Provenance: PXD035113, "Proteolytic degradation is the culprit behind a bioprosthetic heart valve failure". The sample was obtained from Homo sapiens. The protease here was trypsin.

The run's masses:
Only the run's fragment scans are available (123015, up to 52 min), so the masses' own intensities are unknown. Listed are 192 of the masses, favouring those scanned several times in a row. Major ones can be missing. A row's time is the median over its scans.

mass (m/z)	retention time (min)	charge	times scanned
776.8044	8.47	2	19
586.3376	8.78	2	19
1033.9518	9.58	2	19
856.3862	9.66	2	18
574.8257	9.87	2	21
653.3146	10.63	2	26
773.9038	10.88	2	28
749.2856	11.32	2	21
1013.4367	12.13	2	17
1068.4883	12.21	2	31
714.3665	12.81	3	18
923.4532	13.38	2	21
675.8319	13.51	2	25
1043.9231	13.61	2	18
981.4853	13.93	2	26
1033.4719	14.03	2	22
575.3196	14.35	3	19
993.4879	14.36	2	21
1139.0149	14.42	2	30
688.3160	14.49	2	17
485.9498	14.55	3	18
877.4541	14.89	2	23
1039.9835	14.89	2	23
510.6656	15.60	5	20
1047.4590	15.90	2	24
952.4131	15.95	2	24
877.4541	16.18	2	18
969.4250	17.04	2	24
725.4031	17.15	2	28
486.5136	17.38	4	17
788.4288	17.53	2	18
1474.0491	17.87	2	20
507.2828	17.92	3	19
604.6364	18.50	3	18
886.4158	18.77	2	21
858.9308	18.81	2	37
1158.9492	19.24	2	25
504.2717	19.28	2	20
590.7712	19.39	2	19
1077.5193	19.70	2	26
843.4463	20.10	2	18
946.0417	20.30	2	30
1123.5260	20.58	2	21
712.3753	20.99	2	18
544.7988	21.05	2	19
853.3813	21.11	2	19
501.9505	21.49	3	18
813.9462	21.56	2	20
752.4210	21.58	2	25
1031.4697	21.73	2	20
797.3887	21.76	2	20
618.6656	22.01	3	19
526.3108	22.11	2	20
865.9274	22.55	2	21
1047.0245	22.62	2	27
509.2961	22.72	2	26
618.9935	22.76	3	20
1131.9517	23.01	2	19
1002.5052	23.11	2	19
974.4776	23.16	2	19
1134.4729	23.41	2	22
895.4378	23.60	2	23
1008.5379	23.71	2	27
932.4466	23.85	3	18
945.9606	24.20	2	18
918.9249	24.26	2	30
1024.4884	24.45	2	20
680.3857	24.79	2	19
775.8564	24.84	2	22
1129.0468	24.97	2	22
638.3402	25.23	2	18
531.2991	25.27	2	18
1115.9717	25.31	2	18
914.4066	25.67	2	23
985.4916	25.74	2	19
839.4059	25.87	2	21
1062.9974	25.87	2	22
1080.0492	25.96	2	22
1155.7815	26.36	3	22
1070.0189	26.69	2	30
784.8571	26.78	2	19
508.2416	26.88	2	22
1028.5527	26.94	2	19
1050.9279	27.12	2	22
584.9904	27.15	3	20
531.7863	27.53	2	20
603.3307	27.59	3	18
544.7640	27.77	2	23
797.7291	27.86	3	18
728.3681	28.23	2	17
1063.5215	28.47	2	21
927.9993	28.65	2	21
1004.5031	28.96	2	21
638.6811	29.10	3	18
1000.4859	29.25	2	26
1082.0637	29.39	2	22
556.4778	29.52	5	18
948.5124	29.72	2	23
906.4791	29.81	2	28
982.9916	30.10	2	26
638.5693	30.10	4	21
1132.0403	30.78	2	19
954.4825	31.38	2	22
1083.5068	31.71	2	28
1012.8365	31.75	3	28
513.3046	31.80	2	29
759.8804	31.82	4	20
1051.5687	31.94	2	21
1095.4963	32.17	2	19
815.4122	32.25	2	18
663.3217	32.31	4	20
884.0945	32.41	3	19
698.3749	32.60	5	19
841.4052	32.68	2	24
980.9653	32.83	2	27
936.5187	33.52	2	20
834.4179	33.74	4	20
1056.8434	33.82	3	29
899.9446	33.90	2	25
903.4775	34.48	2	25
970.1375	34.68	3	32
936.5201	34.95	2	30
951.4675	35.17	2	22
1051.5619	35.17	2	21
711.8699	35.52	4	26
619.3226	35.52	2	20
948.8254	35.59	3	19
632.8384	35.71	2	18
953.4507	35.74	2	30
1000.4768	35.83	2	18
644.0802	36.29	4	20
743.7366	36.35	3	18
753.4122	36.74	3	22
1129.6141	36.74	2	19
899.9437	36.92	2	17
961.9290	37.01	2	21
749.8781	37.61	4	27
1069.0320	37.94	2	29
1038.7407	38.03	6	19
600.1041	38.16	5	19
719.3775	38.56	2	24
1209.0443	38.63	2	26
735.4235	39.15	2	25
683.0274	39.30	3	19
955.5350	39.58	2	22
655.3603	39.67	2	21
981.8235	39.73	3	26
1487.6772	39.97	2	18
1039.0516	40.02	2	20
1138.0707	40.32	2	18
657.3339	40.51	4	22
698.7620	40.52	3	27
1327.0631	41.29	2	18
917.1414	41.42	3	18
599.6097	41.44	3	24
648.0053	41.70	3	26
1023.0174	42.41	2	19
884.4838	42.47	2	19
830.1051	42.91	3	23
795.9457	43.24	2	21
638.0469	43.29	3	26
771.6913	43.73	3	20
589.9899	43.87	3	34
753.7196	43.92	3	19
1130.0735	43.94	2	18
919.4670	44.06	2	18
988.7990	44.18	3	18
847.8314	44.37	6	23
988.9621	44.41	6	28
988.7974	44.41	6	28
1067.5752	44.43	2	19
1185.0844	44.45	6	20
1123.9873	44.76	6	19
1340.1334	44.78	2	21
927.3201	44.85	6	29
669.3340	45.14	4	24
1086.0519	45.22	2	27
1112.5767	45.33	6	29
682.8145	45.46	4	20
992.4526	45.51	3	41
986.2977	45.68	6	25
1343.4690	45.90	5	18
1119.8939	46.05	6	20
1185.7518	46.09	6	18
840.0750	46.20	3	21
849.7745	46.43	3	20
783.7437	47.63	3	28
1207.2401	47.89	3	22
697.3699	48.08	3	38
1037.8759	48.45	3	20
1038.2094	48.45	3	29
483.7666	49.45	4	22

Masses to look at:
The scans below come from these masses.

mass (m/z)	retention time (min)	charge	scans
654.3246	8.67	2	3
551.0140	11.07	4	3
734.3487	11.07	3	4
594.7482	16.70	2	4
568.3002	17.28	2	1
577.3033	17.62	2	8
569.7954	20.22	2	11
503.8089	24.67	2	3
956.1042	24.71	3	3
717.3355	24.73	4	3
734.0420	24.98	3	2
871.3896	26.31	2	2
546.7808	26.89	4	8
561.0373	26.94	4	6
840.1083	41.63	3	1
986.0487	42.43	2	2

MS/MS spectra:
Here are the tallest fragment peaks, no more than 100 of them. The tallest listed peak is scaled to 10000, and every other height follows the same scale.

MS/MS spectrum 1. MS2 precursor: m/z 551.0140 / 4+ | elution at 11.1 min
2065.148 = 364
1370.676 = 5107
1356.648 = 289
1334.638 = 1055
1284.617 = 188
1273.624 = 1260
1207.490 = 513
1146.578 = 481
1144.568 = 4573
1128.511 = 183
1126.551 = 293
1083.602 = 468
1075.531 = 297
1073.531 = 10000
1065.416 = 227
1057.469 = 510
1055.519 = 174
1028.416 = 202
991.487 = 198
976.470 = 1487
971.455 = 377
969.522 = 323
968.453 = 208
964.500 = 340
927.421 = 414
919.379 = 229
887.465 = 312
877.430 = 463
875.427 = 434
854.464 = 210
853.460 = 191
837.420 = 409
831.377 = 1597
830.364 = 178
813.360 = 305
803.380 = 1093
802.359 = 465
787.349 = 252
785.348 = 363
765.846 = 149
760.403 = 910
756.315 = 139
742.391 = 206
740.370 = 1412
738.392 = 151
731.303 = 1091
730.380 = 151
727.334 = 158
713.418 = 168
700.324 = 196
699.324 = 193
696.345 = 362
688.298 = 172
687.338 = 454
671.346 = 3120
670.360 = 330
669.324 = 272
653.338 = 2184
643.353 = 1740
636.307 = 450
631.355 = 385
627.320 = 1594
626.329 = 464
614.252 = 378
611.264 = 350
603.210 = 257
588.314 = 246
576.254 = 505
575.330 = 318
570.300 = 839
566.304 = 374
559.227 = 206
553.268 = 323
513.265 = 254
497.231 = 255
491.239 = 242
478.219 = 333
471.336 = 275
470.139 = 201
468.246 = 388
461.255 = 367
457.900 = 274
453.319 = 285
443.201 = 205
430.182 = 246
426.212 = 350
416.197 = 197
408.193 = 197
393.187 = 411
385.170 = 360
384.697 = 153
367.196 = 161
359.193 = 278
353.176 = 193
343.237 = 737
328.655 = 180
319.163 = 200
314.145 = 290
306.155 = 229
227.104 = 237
Ions assigned: 343.24 [y3 +PVK] | 471.34 [y4 +K] | 631.36 [y5 +C(cam)] | 760.40 [y6 +E] | 875.43 [y7 +D] | 976.47 [y8 +T] | 1073.53 [y9 +P] | 1144.57 [y10 +A] | 1273.62 [y11 +E] | 1370.68 [y12 +P] | 765.85 [y13^2 +C(cam)] | 696.35 [y18^3] | 570.30 [b5] | 671.35 [b6 +T] | 831.38 [b7 +C(cam)] | 416.20 [b7^2] | 1057.47 [b9 +PE] | 1128.51 [b10 +A] | 453.32 [y4-H2O] | 742.39 [y6-H2O] | 1055.52 [y9-H2O] | 1126.55 [y10-H2O] | 553.27 [b5-NH3] | 653.34 [b6-H2O] | 813.36 [b7-H2O] | 643.35 [a6] | 803.38 [a7] | 227.10 [internal PE] | 385.17 [internal APTD] | 603.21 [internal PTDEC(cam)] | 611.26 [internal PEAPTD] | 731.30 [internal PTDEC(cam)K]
Ranked matches:
1. NLREGTC(cam)PEAPTDEC(cam)KPVK (0.99)

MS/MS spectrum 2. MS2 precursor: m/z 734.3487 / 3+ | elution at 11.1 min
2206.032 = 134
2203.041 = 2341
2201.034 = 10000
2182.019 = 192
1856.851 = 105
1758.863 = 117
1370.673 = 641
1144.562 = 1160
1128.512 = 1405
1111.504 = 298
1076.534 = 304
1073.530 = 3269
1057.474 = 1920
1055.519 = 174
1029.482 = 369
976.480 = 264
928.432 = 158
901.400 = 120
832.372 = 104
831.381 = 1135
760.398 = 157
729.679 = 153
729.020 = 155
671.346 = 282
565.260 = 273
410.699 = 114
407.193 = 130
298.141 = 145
The same neutral mass as scan 1, at another charge and at about the same time. Recurring here: scan 1's b7, b9, b10, y6, y8, y9, y10 and y12.
Ions assigned: 760.40 [y6] | 976.48 [y8 +TD] | 1073.53 [y9 +P] | 1144.56 [y10 +A] | 1370.67 [y12 +PE] | 671.35 [b6] | 831.38 [b7 +C(cam)] | 928.43 [b8 +P] | 1057.47 [b9 +E] | 1128.51 [b10 +A] | 1055.52 [y9-H2O] | 407.19 [b7-H2O^2] | 1029.48 [a9] | 2201.03 [precursor] | 298.14 [internal PEA]
Ranked matches:
1. NLREGTC(cam)PEAPTDEC(cam)KPVK (0.90)

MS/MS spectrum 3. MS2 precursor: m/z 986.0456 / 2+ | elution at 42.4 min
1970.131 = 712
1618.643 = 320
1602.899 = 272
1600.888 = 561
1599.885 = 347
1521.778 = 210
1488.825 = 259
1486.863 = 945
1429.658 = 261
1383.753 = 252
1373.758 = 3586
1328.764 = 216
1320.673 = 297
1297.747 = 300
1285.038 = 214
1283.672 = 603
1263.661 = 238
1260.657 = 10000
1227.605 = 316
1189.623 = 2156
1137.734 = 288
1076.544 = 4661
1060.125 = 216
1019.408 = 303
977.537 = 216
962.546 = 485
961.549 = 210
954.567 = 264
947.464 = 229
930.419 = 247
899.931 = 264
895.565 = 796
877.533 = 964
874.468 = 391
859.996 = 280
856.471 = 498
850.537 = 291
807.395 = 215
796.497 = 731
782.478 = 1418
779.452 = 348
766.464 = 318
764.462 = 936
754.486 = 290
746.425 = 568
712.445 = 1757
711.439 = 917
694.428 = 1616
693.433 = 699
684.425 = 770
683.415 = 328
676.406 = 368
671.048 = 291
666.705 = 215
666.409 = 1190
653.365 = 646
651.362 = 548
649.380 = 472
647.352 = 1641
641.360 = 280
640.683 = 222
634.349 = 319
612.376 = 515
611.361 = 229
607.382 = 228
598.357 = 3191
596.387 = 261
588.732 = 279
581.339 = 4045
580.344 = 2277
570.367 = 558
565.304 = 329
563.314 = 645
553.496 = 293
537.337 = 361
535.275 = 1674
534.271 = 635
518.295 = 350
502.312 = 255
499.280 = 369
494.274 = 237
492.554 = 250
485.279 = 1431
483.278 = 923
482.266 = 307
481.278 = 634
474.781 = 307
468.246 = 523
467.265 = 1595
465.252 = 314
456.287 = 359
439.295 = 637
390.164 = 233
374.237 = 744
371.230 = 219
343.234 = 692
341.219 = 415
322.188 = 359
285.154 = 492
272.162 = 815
Ions assigned: 374.24 [y4] | 534.27 [y5 +C(cam)] | 647.35 [y6 +L] | 746.43 [y7 +V] | 874.47 [y8 +Q] | 1076.54 [y10 +DS] | 1189.62 [y11 +I] | 1260.66 [y12 +A] | 1373.76 [y13 +I] | 1600.89 [y15 +NL] | 272.16 [b3 +SLA] | 371.23 [b4 +V] | 485.28 [b5 +N] | 598.36 [b6 +L] | 711.44 [b7 +I] | 782.48 [b8 +A] | 895.57 [b9 +I] | 467.27 [b5-H2O] | 468.25 [b5-NH3] | 580.34 [b6-H2O] | 581.34 [b6-NH3] | 693.43 [b7-H2O] | 764.46 [b8-H2O] | 343.23 [a4] | 754.49 [a8] | 977.54 [precursor-NH3^2] | 285.15 [internal AVN] | 341.22 [internal NLI]
Ranked matches:
1. SLAVNLIAIDSQVLC(cam)GAVK (0.90)

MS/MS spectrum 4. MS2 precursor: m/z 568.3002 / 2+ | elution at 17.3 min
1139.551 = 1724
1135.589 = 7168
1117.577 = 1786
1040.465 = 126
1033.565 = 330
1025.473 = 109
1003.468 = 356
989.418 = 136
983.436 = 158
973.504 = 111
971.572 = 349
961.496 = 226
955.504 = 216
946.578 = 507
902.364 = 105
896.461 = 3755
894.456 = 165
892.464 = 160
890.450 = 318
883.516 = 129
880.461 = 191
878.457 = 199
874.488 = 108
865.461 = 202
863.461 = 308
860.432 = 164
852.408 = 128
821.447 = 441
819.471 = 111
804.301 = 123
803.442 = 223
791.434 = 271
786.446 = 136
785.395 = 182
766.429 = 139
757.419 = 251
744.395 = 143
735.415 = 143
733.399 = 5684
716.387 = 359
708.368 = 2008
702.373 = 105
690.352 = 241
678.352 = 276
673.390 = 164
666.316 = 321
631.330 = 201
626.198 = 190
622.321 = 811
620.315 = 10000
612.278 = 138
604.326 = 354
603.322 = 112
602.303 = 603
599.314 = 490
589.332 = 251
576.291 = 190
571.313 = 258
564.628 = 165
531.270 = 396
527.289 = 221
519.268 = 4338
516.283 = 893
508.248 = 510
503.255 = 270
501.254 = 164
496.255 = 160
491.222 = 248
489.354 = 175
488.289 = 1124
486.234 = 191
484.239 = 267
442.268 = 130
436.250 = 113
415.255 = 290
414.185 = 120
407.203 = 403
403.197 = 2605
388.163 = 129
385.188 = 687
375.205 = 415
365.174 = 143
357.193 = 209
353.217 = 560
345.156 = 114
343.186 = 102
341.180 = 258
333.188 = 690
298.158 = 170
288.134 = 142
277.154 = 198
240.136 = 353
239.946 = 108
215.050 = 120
Ions assigned: 333.19 [y3 +ASR] | 519.27 [y4 +W] | 620.32 [y5 +T] | 733.40 [y6 +L] | 896.46 [y7 +Y] | 240.14 [b2 +(pyro)-EK] | 403.20 [b3 +Y] | 516.28 [b4 +L] | 501.25 [y4-H2O] | 602.30 [y5-H2O] | 878.46 [y7-H2O] | 385.19 [b3-H2O] | 599.31 [b5-H2O] | 785.40 [b6-H2O] | 375.21 [a3] | 488.29 [a4] | 1135.59 [precursor] | 277.15 [internal YL] | 288.13 [internal TW] | 345.16 [internal WAS]
Ranked matches:
1. (pyro)-EKYLTWASR (0.35)

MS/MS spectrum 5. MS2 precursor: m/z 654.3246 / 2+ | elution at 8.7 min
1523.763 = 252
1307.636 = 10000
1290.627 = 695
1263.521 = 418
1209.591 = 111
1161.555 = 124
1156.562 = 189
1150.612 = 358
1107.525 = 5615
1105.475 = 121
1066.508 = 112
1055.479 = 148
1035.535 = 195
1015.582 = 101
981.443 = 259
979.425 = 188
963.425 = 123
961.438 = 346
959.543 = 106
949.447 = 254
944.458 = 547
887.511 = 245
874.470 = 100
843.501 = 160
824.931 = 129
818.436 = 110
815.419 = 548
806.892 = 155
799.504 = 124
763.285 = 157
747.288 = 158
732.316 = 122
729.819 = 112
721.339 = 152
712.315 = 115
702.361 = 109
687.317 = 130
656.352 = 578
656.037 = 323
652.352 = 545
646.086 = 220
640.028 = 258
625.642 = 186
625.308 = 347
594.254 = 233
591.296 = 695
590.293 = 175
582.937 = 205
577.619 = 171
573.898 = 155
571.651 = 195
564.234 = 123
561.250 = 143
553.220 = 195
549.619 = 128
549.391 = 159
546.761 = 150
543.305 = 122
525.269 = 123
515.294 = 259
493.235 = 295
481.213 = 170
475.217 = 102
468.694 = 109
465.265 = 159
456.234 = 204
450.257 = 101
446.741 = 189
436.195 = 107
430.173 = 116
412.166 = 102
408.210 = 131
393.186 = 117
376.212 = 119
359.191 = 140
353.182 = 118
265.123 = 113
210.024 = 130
Ions assigned: 359.19 [y3 +PDK] | 515.29 [y4 +R] | 652.35 [y5 +H] | 815.42 [y6 +Y] | 408.21 [y6^2] | 944.46 [y7 +E] | 1107.53 [y8 +Y] | 493.24 [b4] | 949.45 [b7 +YHR] | 1161.56 [b9 +PD] | 475.22 [b4-H2O] | 1307.64 [precursor] | 430.17 [internal EYH]
Ranked matches:
1. TVYEYHRPDK (0.99)

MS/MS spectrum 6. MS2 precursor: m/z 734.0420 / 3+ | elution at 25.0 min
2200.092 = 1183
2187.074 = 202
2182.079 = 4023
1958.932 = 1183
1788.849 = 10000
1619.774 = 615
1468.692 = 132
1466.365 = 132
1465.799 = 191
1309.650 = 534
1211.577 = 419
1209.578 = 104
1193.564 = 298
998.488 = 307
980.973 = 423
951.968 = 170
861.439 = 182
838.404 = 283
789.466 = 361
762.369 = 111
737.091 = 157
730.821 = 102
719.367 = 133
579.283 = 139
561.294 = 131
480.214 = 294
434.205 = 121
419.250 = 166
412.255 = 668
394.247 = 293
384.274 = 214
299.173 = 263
Ions assigned: 719.37 [y5] | 861.44 [y7 +AA] | 998.49 [y8 +H] | 1309.65 [y11 +VPD] | 838.40 [y15^2] | 1788.85 [y16 +P(ox)] | 1958.93 [y18 +GL] | 299.17 [b3 +QLG] | 412.26 [b4 +L] | 1193.56 [y10-NH3] | 394.25 [b4-H2O] | 2200.09 [precursor]
Ranked matches:
1. QLGLP(ox)GPPDVPDHAAYHPFR (0.40)

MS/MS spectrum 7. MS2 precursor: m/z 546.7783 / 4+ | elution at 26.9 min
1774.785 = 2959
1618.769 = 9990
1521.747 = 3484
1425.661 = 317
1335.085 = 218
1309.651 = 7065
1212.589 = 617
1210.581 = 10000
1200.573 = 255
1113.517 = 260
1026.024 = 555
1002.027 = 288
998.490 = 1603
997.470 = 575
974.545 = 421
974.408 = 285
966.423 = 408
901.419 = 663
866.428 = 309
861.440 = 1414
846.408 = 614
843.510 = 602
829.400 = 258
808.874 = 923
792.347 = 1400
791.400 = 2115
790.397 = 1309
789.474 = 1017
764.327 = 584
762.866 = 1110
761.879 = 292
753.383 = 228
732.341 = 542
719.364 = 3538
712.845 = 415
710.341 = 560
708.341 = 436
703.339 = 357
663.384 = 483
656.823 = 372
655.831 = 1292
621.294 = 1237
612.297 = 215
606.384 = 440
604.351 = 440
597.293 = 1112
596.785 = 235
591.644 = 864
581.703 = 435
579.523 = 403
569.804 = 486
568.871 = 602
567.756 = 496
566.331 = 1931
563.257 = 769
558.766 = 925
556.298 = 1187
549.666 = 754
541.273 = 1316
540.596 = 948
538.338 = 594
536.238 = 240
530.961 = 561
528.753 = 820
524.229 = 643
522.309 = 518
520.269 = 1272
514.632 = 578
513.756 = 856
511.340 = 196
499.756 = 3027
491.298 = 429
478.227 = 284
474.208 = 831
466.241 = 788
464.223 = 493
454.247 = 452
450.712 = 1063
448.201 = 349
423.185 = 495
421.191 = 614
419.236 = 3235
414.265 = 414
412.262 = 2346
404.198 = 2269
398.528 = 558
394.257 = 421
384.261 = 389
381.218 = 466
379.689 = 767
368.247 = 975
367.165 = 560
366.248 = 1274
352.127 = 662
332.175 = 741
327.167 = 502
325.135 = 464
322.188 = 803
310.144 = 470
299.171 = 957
Ions assigned: 322.19 [y2 +FR] | 419.24 [y3 +P] | 556.30 [y4 +H] | 719.36 [y5 +Y] | 790.40 [y6 +A] | 861.44 [y7 +A] | 998.49 [y8 +H] | 499.76 [y8^2] | 1113.52 [y9 +D] | 1210.58 [y10 +P] | 404.20 [y10^3] | 1309.65 [y11 +V] | 712.85 [y12^2 +D] | 1521.75 [y13 +P] | 1618.77 [y14 +P] | 299.17 [b3 +QLG] | 412.26 [b4 +L] | 566.33 [b6 +PG] | 663.38 [b7 +P] | 974.55 [b10 +PDV] | 596.79 [y10-H2O^2] | 829.40 [y15-H2O^2] | 491.30 [b5-H2O] | 384.26 [a4] | 538.34 [a6] | 367.17 [internal GPPD] | 621.29 [internal PPDVPD]
Ranked matches:
1. QLGLPGPPDVPDHAAYHPFR (0.99)

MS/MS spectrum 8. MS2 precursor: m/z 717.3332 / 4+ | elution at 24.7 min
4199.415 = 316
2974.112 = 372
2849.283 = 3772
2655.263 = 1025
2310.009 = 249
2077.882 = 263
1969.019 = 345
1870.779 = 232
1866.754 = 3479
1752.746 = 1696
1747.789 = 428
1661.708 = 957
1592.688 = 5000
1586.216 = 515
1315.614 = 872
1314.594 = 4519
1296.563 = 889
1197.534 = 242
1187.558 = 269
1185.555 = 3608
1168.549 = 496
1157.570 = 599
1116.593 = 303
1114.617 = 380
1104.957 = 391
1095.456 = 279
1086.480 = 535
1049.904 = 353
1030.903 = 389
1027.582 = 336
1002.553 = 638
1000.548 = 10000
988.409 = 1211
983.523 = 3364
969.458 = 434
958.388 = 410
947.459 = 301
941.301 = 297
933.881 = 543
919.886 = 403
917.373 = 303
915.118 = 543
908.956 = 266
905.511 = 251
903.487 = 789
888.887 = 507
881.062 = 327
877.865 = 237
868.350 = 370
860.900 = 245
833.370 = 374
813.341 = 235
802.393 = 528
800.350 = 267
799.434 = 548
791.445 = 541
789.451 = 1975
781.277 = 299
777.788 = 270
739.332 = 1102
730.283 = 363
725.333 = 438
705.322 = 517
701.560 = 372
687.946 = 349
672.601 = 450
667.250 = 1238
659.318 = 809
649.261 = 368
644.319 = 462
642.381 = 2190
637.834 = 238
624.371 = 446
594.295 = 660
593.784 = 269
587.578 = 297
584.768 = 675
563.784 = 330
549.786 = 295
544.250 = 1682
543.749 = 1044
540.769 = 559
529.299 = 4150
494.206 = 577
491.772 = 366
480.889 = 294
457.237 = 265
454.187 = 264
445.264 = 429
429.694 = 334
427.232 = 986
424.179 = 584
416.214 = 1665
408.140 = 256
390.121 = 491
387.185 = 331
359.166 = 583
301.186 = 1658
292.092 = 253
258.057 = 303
Ions assigned: 301.19 [y3 +GPK] | 416.21 [y4 +N(deam)] | 529.30 [y5 +I] | 642.38 [y6 +I] | 789.45 [y7 +F] | 903.49 [y8 +N] | 1000.55 [y9 +P] | 387.19 [b3 +KEE] | 429.69 [b7^2] | 494.21 [b8^2 +E] | 1086.48 [b9 +V] | 543.75 [b9^2] | 1185.56 [b10 +V] | 1314.59 [b11 +E] | 739.33 [b12^2 +Y] | 1592.69 [b13 +D] | 1866.75 [b15 +C(cam)N] | 933.88 [b15^2] | 2077.88 [b17 +PN] | 983.52 [y9-NH3] | 584.77 [b10-NH3^2] | 1296.56 [b11-H2O] | 868.35 [b14-NH3^2] | 1030.90 [b17-NH3^2] | 408.14 [internal EYD]
Ranked matches:
1. KEEYGHNEVVEYDC(cam)NPNFIIN(deam)GPK (0.99)

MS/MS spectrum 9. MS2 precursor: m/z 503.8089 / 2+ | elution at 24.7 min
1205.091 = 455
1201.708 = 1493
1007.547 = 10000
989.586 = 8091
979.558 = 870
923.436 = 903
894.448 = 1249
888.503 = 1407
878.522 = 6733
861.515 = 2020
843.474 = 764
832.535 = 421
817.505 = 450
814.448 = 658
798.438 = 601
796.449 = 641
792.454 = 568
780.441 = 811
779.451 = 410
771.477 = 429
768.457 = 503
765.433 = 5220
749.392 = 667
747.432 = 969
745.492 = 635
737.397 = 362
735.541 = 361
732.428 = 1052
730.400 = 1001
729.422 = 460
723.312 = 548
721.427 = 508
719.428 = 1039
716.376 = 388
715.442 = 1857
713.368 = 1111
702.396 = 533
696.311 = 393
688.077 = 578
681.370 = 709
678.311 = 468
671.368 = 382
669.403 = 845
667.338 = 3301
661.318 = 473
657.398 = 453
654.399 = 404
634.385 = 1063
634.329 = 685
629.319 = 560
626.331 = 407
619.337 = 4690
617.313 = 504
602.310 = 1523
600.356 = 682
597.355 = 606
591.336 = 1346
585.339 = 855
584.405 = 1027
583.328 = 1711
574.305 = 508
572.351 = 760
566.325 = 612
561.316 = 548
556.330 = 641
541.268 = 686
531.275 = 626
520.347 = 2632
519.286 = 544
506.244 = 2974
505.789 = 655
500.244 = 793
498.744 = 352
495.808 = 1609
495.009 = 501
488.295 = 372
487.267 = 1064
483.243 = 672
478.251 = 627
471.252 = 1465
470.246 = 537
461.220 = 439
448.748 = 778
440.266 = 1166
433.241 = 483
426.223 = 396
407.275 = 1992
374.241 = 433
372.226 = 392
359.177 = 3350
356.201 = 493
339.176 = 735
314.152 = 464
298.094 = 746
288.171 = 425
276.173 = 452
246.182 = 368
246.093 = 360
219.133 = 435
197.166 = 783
Ions assigned: 520.35 [y4] | 634.39 [y5 +N] | 765.43 [y6 +M] | 878.52 [y7 +L] | 487.27 [b4] | 600.36 [b5 +I] | 747.43 [b6 +F] | 356.20 [b3-NH3] | 470.25 [b4-NH3] | 583.33 [b5-NH3] | 729.42 [b6-H2O] | 730.40 [b6-NH3] | 843.47 [b7-NH3] | 719.43 [a6] | 359.18 [internal LMN] | 374.24 [internal IFL] | 506.24 [internal MNIF]
Ranked matches:
1. KLMNIFLK (0.99)

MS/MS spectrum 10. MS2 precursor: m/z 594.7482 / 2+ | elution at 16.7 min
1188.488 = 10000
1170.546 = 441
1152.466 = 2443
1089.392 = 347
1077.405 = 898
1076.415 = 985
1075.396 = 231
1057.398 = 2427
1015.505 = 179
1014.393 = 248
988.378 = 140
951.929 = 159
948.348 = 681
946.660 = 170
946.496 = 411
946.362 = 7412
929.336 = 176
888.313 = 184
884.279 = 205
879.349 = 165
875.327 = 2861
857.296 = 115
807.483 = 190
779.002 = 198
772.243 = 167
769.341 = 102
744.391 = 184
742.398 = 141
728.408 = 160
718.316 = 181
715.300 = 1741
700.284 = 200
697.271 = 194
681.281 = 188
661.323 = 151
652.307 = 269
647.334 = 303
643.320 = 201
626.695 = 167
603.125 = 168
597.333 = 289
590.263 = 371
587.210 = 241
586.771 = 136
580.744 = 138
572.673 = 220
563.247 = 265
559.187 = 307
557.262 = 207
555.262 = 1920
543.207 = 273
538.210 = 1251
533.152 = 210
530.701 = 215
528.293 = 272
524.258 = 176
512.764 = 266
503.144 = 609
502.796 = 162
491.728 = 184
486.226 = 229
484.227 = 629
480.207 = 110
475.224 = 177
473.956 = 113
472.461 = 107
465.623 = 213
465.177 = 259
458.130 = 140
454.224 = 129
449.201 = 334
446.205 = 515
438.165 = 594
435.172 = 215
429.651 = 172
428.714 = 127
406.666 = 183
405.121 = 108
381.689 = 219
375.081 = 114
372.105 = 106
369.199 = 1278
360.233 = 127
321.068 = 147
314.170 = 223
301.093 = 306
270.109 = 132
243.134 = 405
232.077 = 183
Ions assigned: 369.20 [y3 +GHR] | 484.23 [y4 +D] | 555.26 [y5 +A] | 715.30 [y6 +C(cam)] | 875.33 [y7 +C(cam)] | 438.17 [y7^2] | 946.36 [y8 +A] | 1075.40 [y9 +E] | 538.21 [y9^2] | 243.13 [b2 +LE] | 314.17 [b3 +A] | 1014.39 [b9] | 429.65 [y7-NH3^2] | 929.34 [y8-NH3] | 465.18 [y8-NH3^2] | 1057.40 [y9-H2O] | 1188.49 [precursor] | 232.08 [internal AC(cam)] | 321.07 [internal C(cam)C(cam)]
Ranked matches:
1. LEAC(cam)C(cam)ADGHR (0.99)

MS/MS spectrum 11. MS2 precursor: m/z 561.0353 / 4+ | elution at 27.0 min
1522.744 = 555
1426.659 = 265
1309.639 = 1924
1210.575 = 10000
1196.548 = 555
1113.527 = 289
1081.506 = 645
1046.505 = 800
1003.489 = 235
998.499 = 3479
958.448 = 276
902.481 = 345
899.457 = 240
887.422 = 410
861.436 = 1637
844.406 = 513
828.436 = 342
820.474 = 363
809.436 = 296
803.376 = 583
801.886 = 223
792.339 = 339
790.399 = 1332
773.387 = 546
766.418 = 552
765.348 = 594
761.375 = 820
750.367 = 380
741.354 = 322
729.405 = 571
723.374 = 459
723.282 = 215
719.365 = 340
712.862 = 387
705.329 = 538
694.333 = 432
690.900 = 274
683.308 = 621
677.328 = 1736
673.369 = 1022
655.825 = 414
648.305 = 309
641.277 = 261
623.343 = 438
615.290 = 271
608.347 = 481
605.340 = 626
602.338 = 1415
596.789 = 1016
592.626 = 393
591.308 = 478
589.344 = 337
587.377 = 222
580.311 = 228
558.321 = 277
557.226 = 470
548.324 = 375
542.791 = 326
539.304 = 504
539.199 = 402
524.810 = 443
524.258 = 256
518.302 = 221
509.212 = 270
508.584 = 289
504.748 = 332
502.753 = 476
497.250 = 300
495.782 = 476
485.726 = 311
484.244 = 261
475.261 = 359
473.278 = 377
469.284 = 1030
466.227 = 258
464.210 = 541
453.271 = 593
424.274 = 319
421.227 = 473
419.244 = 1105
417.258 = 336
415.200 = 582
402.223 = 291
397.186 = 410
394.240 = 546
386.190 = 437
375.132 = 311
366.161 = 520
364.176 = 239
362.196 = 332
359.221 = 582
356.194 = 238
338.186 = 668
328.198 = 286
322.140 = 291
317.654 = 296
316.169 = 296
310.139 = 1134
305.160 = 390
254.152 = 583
Compared with scan 7, this peptide measures about 57.03 Da heavier. Shared peaks include that scan's y3, y5, y6, y7, y8, y9, y10 and y11. Moved by the same mass: that scan's b3 to 356.19, b4 to 469.28.
Ions assigned: 419.24 [y3 +PFR] | 719.37 [y5 +YH] | 790.40 [y6 +A] | 861.44 [y7 +A] | 998.50 [y8 +H] | 1113.53 [y9 +D] | 1210.58 [y10 +P] | 1309.64 [y11 +V] | 761.38 [y13^2 +PD] | 356.19 [b3 +(cam)-QLG] | 469.28 [b4 +L] | 623.34 [b6 +PG] | 1522.74 [b15] | 305.16 [y2-NH3] | 773.39 [y6-NH3] | 844.41 [y7-NH3] | 596.79 [y10-H2O^2] | 338.19 [b3-H2O] | 548.32 [b5-H2O] | 605.34 [b6-H2O] | 328.20 [a3] | 310.14 [internal PPD]
Ranked matches:
1. (cam)-QLGLPGPPDVPDHAAYHPFR (0.75)

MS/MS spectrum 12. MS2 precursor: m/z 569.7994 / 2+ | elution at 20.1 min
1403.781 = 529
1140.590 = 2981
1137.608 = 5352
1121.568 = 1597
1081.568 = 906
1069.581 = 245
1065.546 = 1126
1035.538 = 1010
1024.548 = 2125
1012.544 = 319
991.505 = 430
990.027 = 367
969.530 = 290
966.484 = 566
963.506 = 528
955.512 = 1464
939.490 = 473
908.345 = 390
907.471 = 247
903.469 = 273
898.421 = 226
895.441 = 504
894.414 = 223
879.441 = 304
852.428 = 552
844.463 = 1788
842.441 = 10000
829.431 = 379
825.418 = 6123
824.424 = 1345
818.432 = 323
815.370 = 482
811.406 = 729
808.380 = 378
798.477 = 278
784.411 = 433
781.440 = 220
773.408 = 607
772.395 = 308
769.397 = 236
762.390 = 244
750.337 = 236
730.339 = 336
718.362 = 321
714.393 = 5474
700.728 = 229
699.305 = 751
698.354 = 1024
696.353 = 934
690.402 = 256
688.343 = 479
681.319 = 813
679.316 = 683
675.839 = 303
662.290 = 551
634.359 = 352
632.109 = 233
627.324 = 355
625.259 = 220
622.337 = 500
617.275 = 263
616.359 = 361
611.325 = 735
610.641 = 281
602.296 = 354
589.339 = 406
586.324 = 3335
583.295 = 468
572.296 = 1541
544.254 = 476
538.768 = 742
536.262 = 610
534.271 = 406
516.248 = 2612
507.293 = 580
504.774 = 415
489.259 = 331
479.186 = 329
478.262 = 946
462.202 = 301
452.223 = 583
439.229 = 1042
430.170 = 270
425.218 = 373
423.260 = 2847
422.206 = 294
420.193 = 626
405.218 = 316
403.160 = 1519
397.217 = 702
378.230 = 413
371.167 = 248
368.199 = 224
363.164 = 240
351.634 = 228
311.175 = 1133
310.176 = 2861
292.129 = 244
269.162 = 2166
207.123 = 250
Ions assigned: 310.18 [y2 +YK] | 423.26 [y3 +I] | 586.32 [y4 +Y] | 842.44 [y6 +QQ] | 478.26 [y7^2 +I] | 1024.55 [y8 +S(-h2o)] | 1081.57 [y9 +G] | 425.22 [b5] | 825.42 [y6-NH3] | 699.31 [b7-NH3] | 811.41 [b8-H2O] | 397.22 [a5] | 292.13 [internal QY] | 439.23 [internal S(-h2o)IQQ]
Ranked matches:
1. GGS(-h2o)IQQYIYK (0.90)

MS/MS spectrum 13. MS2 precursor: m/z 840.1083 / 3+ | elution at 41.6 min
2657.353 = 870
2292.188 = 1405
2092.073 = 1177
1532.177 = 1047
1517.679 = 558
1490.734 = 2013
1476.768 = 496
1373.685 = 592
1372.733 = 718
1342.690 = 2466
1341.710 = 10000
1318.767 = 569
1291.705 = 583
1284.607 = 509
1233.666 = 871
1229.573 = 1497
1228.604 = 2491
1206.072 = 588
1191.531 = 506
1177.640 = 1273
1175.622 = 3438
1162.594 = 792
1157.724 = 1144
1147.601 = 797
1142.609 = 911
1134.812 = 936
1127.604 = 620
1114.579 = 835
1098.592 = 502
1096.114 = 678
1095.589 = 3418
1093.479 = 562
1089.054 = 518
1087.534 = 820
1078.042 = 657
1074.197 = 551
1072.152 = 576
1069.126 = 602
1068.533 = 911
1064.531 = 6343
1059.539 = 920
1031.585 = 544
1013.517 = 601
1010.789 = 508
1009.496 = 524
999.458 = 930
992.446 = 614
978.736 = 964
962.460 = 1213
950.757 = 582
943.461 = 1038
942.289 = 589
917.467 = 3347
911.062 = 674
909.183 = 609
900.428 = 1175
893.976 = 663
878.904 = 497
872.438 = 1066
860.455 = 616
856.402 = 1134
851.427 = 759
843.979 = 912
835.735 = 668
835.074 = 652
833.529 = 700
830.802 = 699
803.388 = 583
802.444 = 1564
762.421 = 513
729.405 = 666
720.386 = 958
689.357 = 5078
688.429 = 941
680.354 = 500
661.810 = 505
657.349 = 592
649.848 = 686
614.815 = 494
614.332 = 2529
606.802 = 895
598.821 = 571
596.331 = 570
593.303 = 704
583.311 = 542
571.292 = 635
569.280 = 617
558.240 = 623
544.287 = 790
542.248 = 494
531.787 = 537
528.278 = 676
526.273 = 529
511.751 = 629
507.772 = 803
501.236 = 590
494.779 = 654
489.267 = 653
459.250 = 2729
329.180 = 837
Ions assigned: 689.36 [y6] | 802.44 [y7 +I] | 917.47 [y8 +D] | 1064.53 [y9 +F] | 1177.64 [y10 +I] | 1095.59 [y20^2] | 329.18 [b3 +(carb)-AIT] | 1114.58 [b11] | 1228.60 [b12 +N] | 614.82 [b12^2] | 1341.71 [b13 +I] | 571.29 [y5-NH3] | 900.43 [y8-NH3] | 729.41 [y13-H2O^2] | 872.44 [y16-H2O^2]
Ranked matches:
1. (carb)-AITPPHPASQANIIFDITEGNLR (0.30)

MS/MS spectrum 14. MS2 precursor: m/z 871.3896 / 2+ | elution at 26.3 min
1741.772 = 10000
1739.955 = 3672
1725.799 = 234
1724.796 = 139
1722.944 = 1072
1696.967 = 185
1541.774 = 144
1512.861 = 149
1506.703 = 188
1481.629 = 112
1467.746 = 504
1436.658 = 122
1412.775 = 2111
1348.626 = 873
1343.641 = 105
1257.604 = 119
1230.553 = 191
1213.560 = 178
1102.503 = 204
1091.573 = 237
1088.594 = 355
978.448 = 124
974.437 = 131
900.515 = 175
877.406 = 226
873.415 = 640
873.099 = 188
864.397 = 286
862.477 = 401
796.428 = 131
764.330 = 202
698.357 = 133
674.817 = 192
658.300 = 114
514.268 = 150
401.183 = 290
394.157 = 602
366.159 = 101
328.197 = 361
Ions assigned: 1348.63 [y11] | 674.82 [y11^2] | 394.16 [b3 +C(pyrocam)IH] | 764.33 [b6 +PC(cam)I] | 877.41 [b7 +I] | 978.45 [b8 +T] | 1481.63 [b12] | 366.16 [a3] | 1741.77 [precursor]
Ranked matches:
1. C(pyrocam)IHPC(cam)IITEENMNK (0.40)

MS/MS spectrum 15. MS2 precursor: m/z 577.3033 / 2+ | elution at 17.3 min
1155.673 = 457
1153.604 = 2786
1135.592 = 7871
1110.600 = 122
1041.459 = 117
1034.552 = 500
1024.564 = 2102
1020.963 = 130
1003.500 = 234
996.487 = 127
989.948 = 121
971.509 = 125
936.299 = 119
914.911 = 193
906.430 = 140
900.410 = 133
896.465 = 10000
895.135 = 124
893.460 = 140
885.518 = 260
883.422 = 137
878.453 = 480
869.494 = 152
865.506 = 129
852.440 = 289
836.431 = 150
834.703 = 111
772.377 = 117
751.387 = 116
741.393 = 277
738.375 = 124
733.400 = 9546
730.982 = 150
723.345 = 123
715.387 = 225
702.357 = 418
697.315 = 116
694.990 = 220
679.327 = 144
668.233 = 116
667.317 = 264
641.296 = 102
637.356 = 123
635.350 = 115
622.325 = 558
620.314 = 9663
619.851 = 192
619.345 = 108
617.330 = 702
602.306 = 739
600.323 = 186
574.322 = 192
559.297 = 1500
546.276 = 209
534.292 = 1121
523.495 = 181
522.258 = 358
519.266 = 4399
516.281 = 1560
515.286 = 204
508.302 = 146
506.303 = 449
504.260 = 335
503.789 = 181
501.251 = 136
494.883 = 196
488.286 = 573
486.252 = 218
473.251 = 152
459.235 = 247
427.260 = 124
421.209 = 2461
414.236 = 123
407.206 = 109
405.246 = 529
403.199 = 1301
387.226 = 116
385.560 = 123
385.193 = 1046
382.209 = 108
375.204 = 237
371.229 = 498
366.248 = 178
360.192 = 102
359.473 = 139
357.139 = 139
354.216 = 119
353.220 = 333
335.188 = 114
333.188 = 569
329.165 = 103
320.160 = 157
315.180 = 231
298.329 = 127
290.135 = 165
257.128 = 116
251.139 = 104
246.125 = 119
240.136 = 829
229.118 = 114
Ions assigned: 333.19 [y3 +ASR] | 519.27 [y4 +W] | 620.31 [y5 +T] | 733.40 [y6 +L] | 896.47 [y7 +Y] | 1024.56 [y8 +K] | 421.21 [b3 +EKY] | 534.29 [b4 +L] | 315.18 [y3-H2O] | 501.25 [y4-H2O] | 602.31 [y5-H2O] | 715.39 [y6-H2O] | 878.45 [y7-H2O] | 240.14 [b2-H2O] | 403.20 [b3-H2O] | 516.28 [b4-H2O] | 617.33 [b5-H2O] | 1153.60 [precursor]
Ranked matches:
1. EKYLTWASR (0.99)

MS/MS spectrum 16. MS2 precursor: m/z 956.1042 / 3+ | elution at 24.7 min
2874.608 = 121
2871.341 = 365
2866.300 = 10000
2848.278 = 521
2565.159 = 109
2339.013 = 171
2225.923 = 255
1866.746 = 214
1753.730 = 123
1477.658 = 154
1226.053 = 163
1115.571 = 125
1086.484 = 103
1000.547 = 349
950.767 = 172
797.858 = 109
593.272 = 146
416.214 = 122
The same neutral mass as scan 8, in a different charge state and at about the same time. Recurring here: scan 8's b9, b15, y4 and y9.
Ions assigned: 416.21 [y4] | 1000.55 [y9] | 1086.48 [b9] | 1477.66 [b12 +VEY] | 1866.75 [b15 +DC(cam)N] | 1226.05 [b20^2] | 2866.30 [precursor]
Ranked matches:
1. KEEYGHNEVVEYDC(cam)NPNFIIN(deam)GPK (0.55)

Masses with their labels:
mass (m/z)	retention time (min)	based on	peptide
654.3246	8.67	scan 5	TVYEYHRPDK
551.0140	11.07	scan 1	NLREGTC(cam)PEAPTDEC(cam)KPVK
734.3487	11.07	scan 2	NLREGTC(cam)PEAPTDEC(cam)KPVK
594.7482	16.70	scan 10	LEAC(cam)C(cam)ADGHR
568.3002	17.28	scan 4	(pyro)-EKYLTWASR (only a guess)
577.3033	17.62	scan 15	EKYLTWASR
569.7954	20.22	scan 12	GGS(-h2o)IQQYIYK
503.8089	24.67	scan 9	KLMNIFLK
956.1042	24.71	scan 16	KEEYGHNEVVEYDC(cam)NPNFIIN(deam)GPK (uncertain)
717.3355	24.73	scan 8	KEEYGHNEVVEYDC(cam)NPNFIIN(deam)GPK
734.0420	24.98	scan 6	QLGLP(ox)GPPDVPDHAAYHPFR (only a guess)
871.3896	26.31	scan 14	C(pyrocam)IHPC(cam)IITEENMNK (only a guess)
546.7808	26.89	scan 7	QLGLPGPPDVPDHAAYHPFR
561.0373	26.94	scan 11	(cam)-QLGLPGPPDVPDHAAYHPFR (uncertain)
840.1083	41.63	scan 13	(carb)-AITPPHPASQANIIFDITEGNLR (only a guess)
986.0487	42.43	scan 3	SLAVNLIAIDSQVLC(cam)GAVK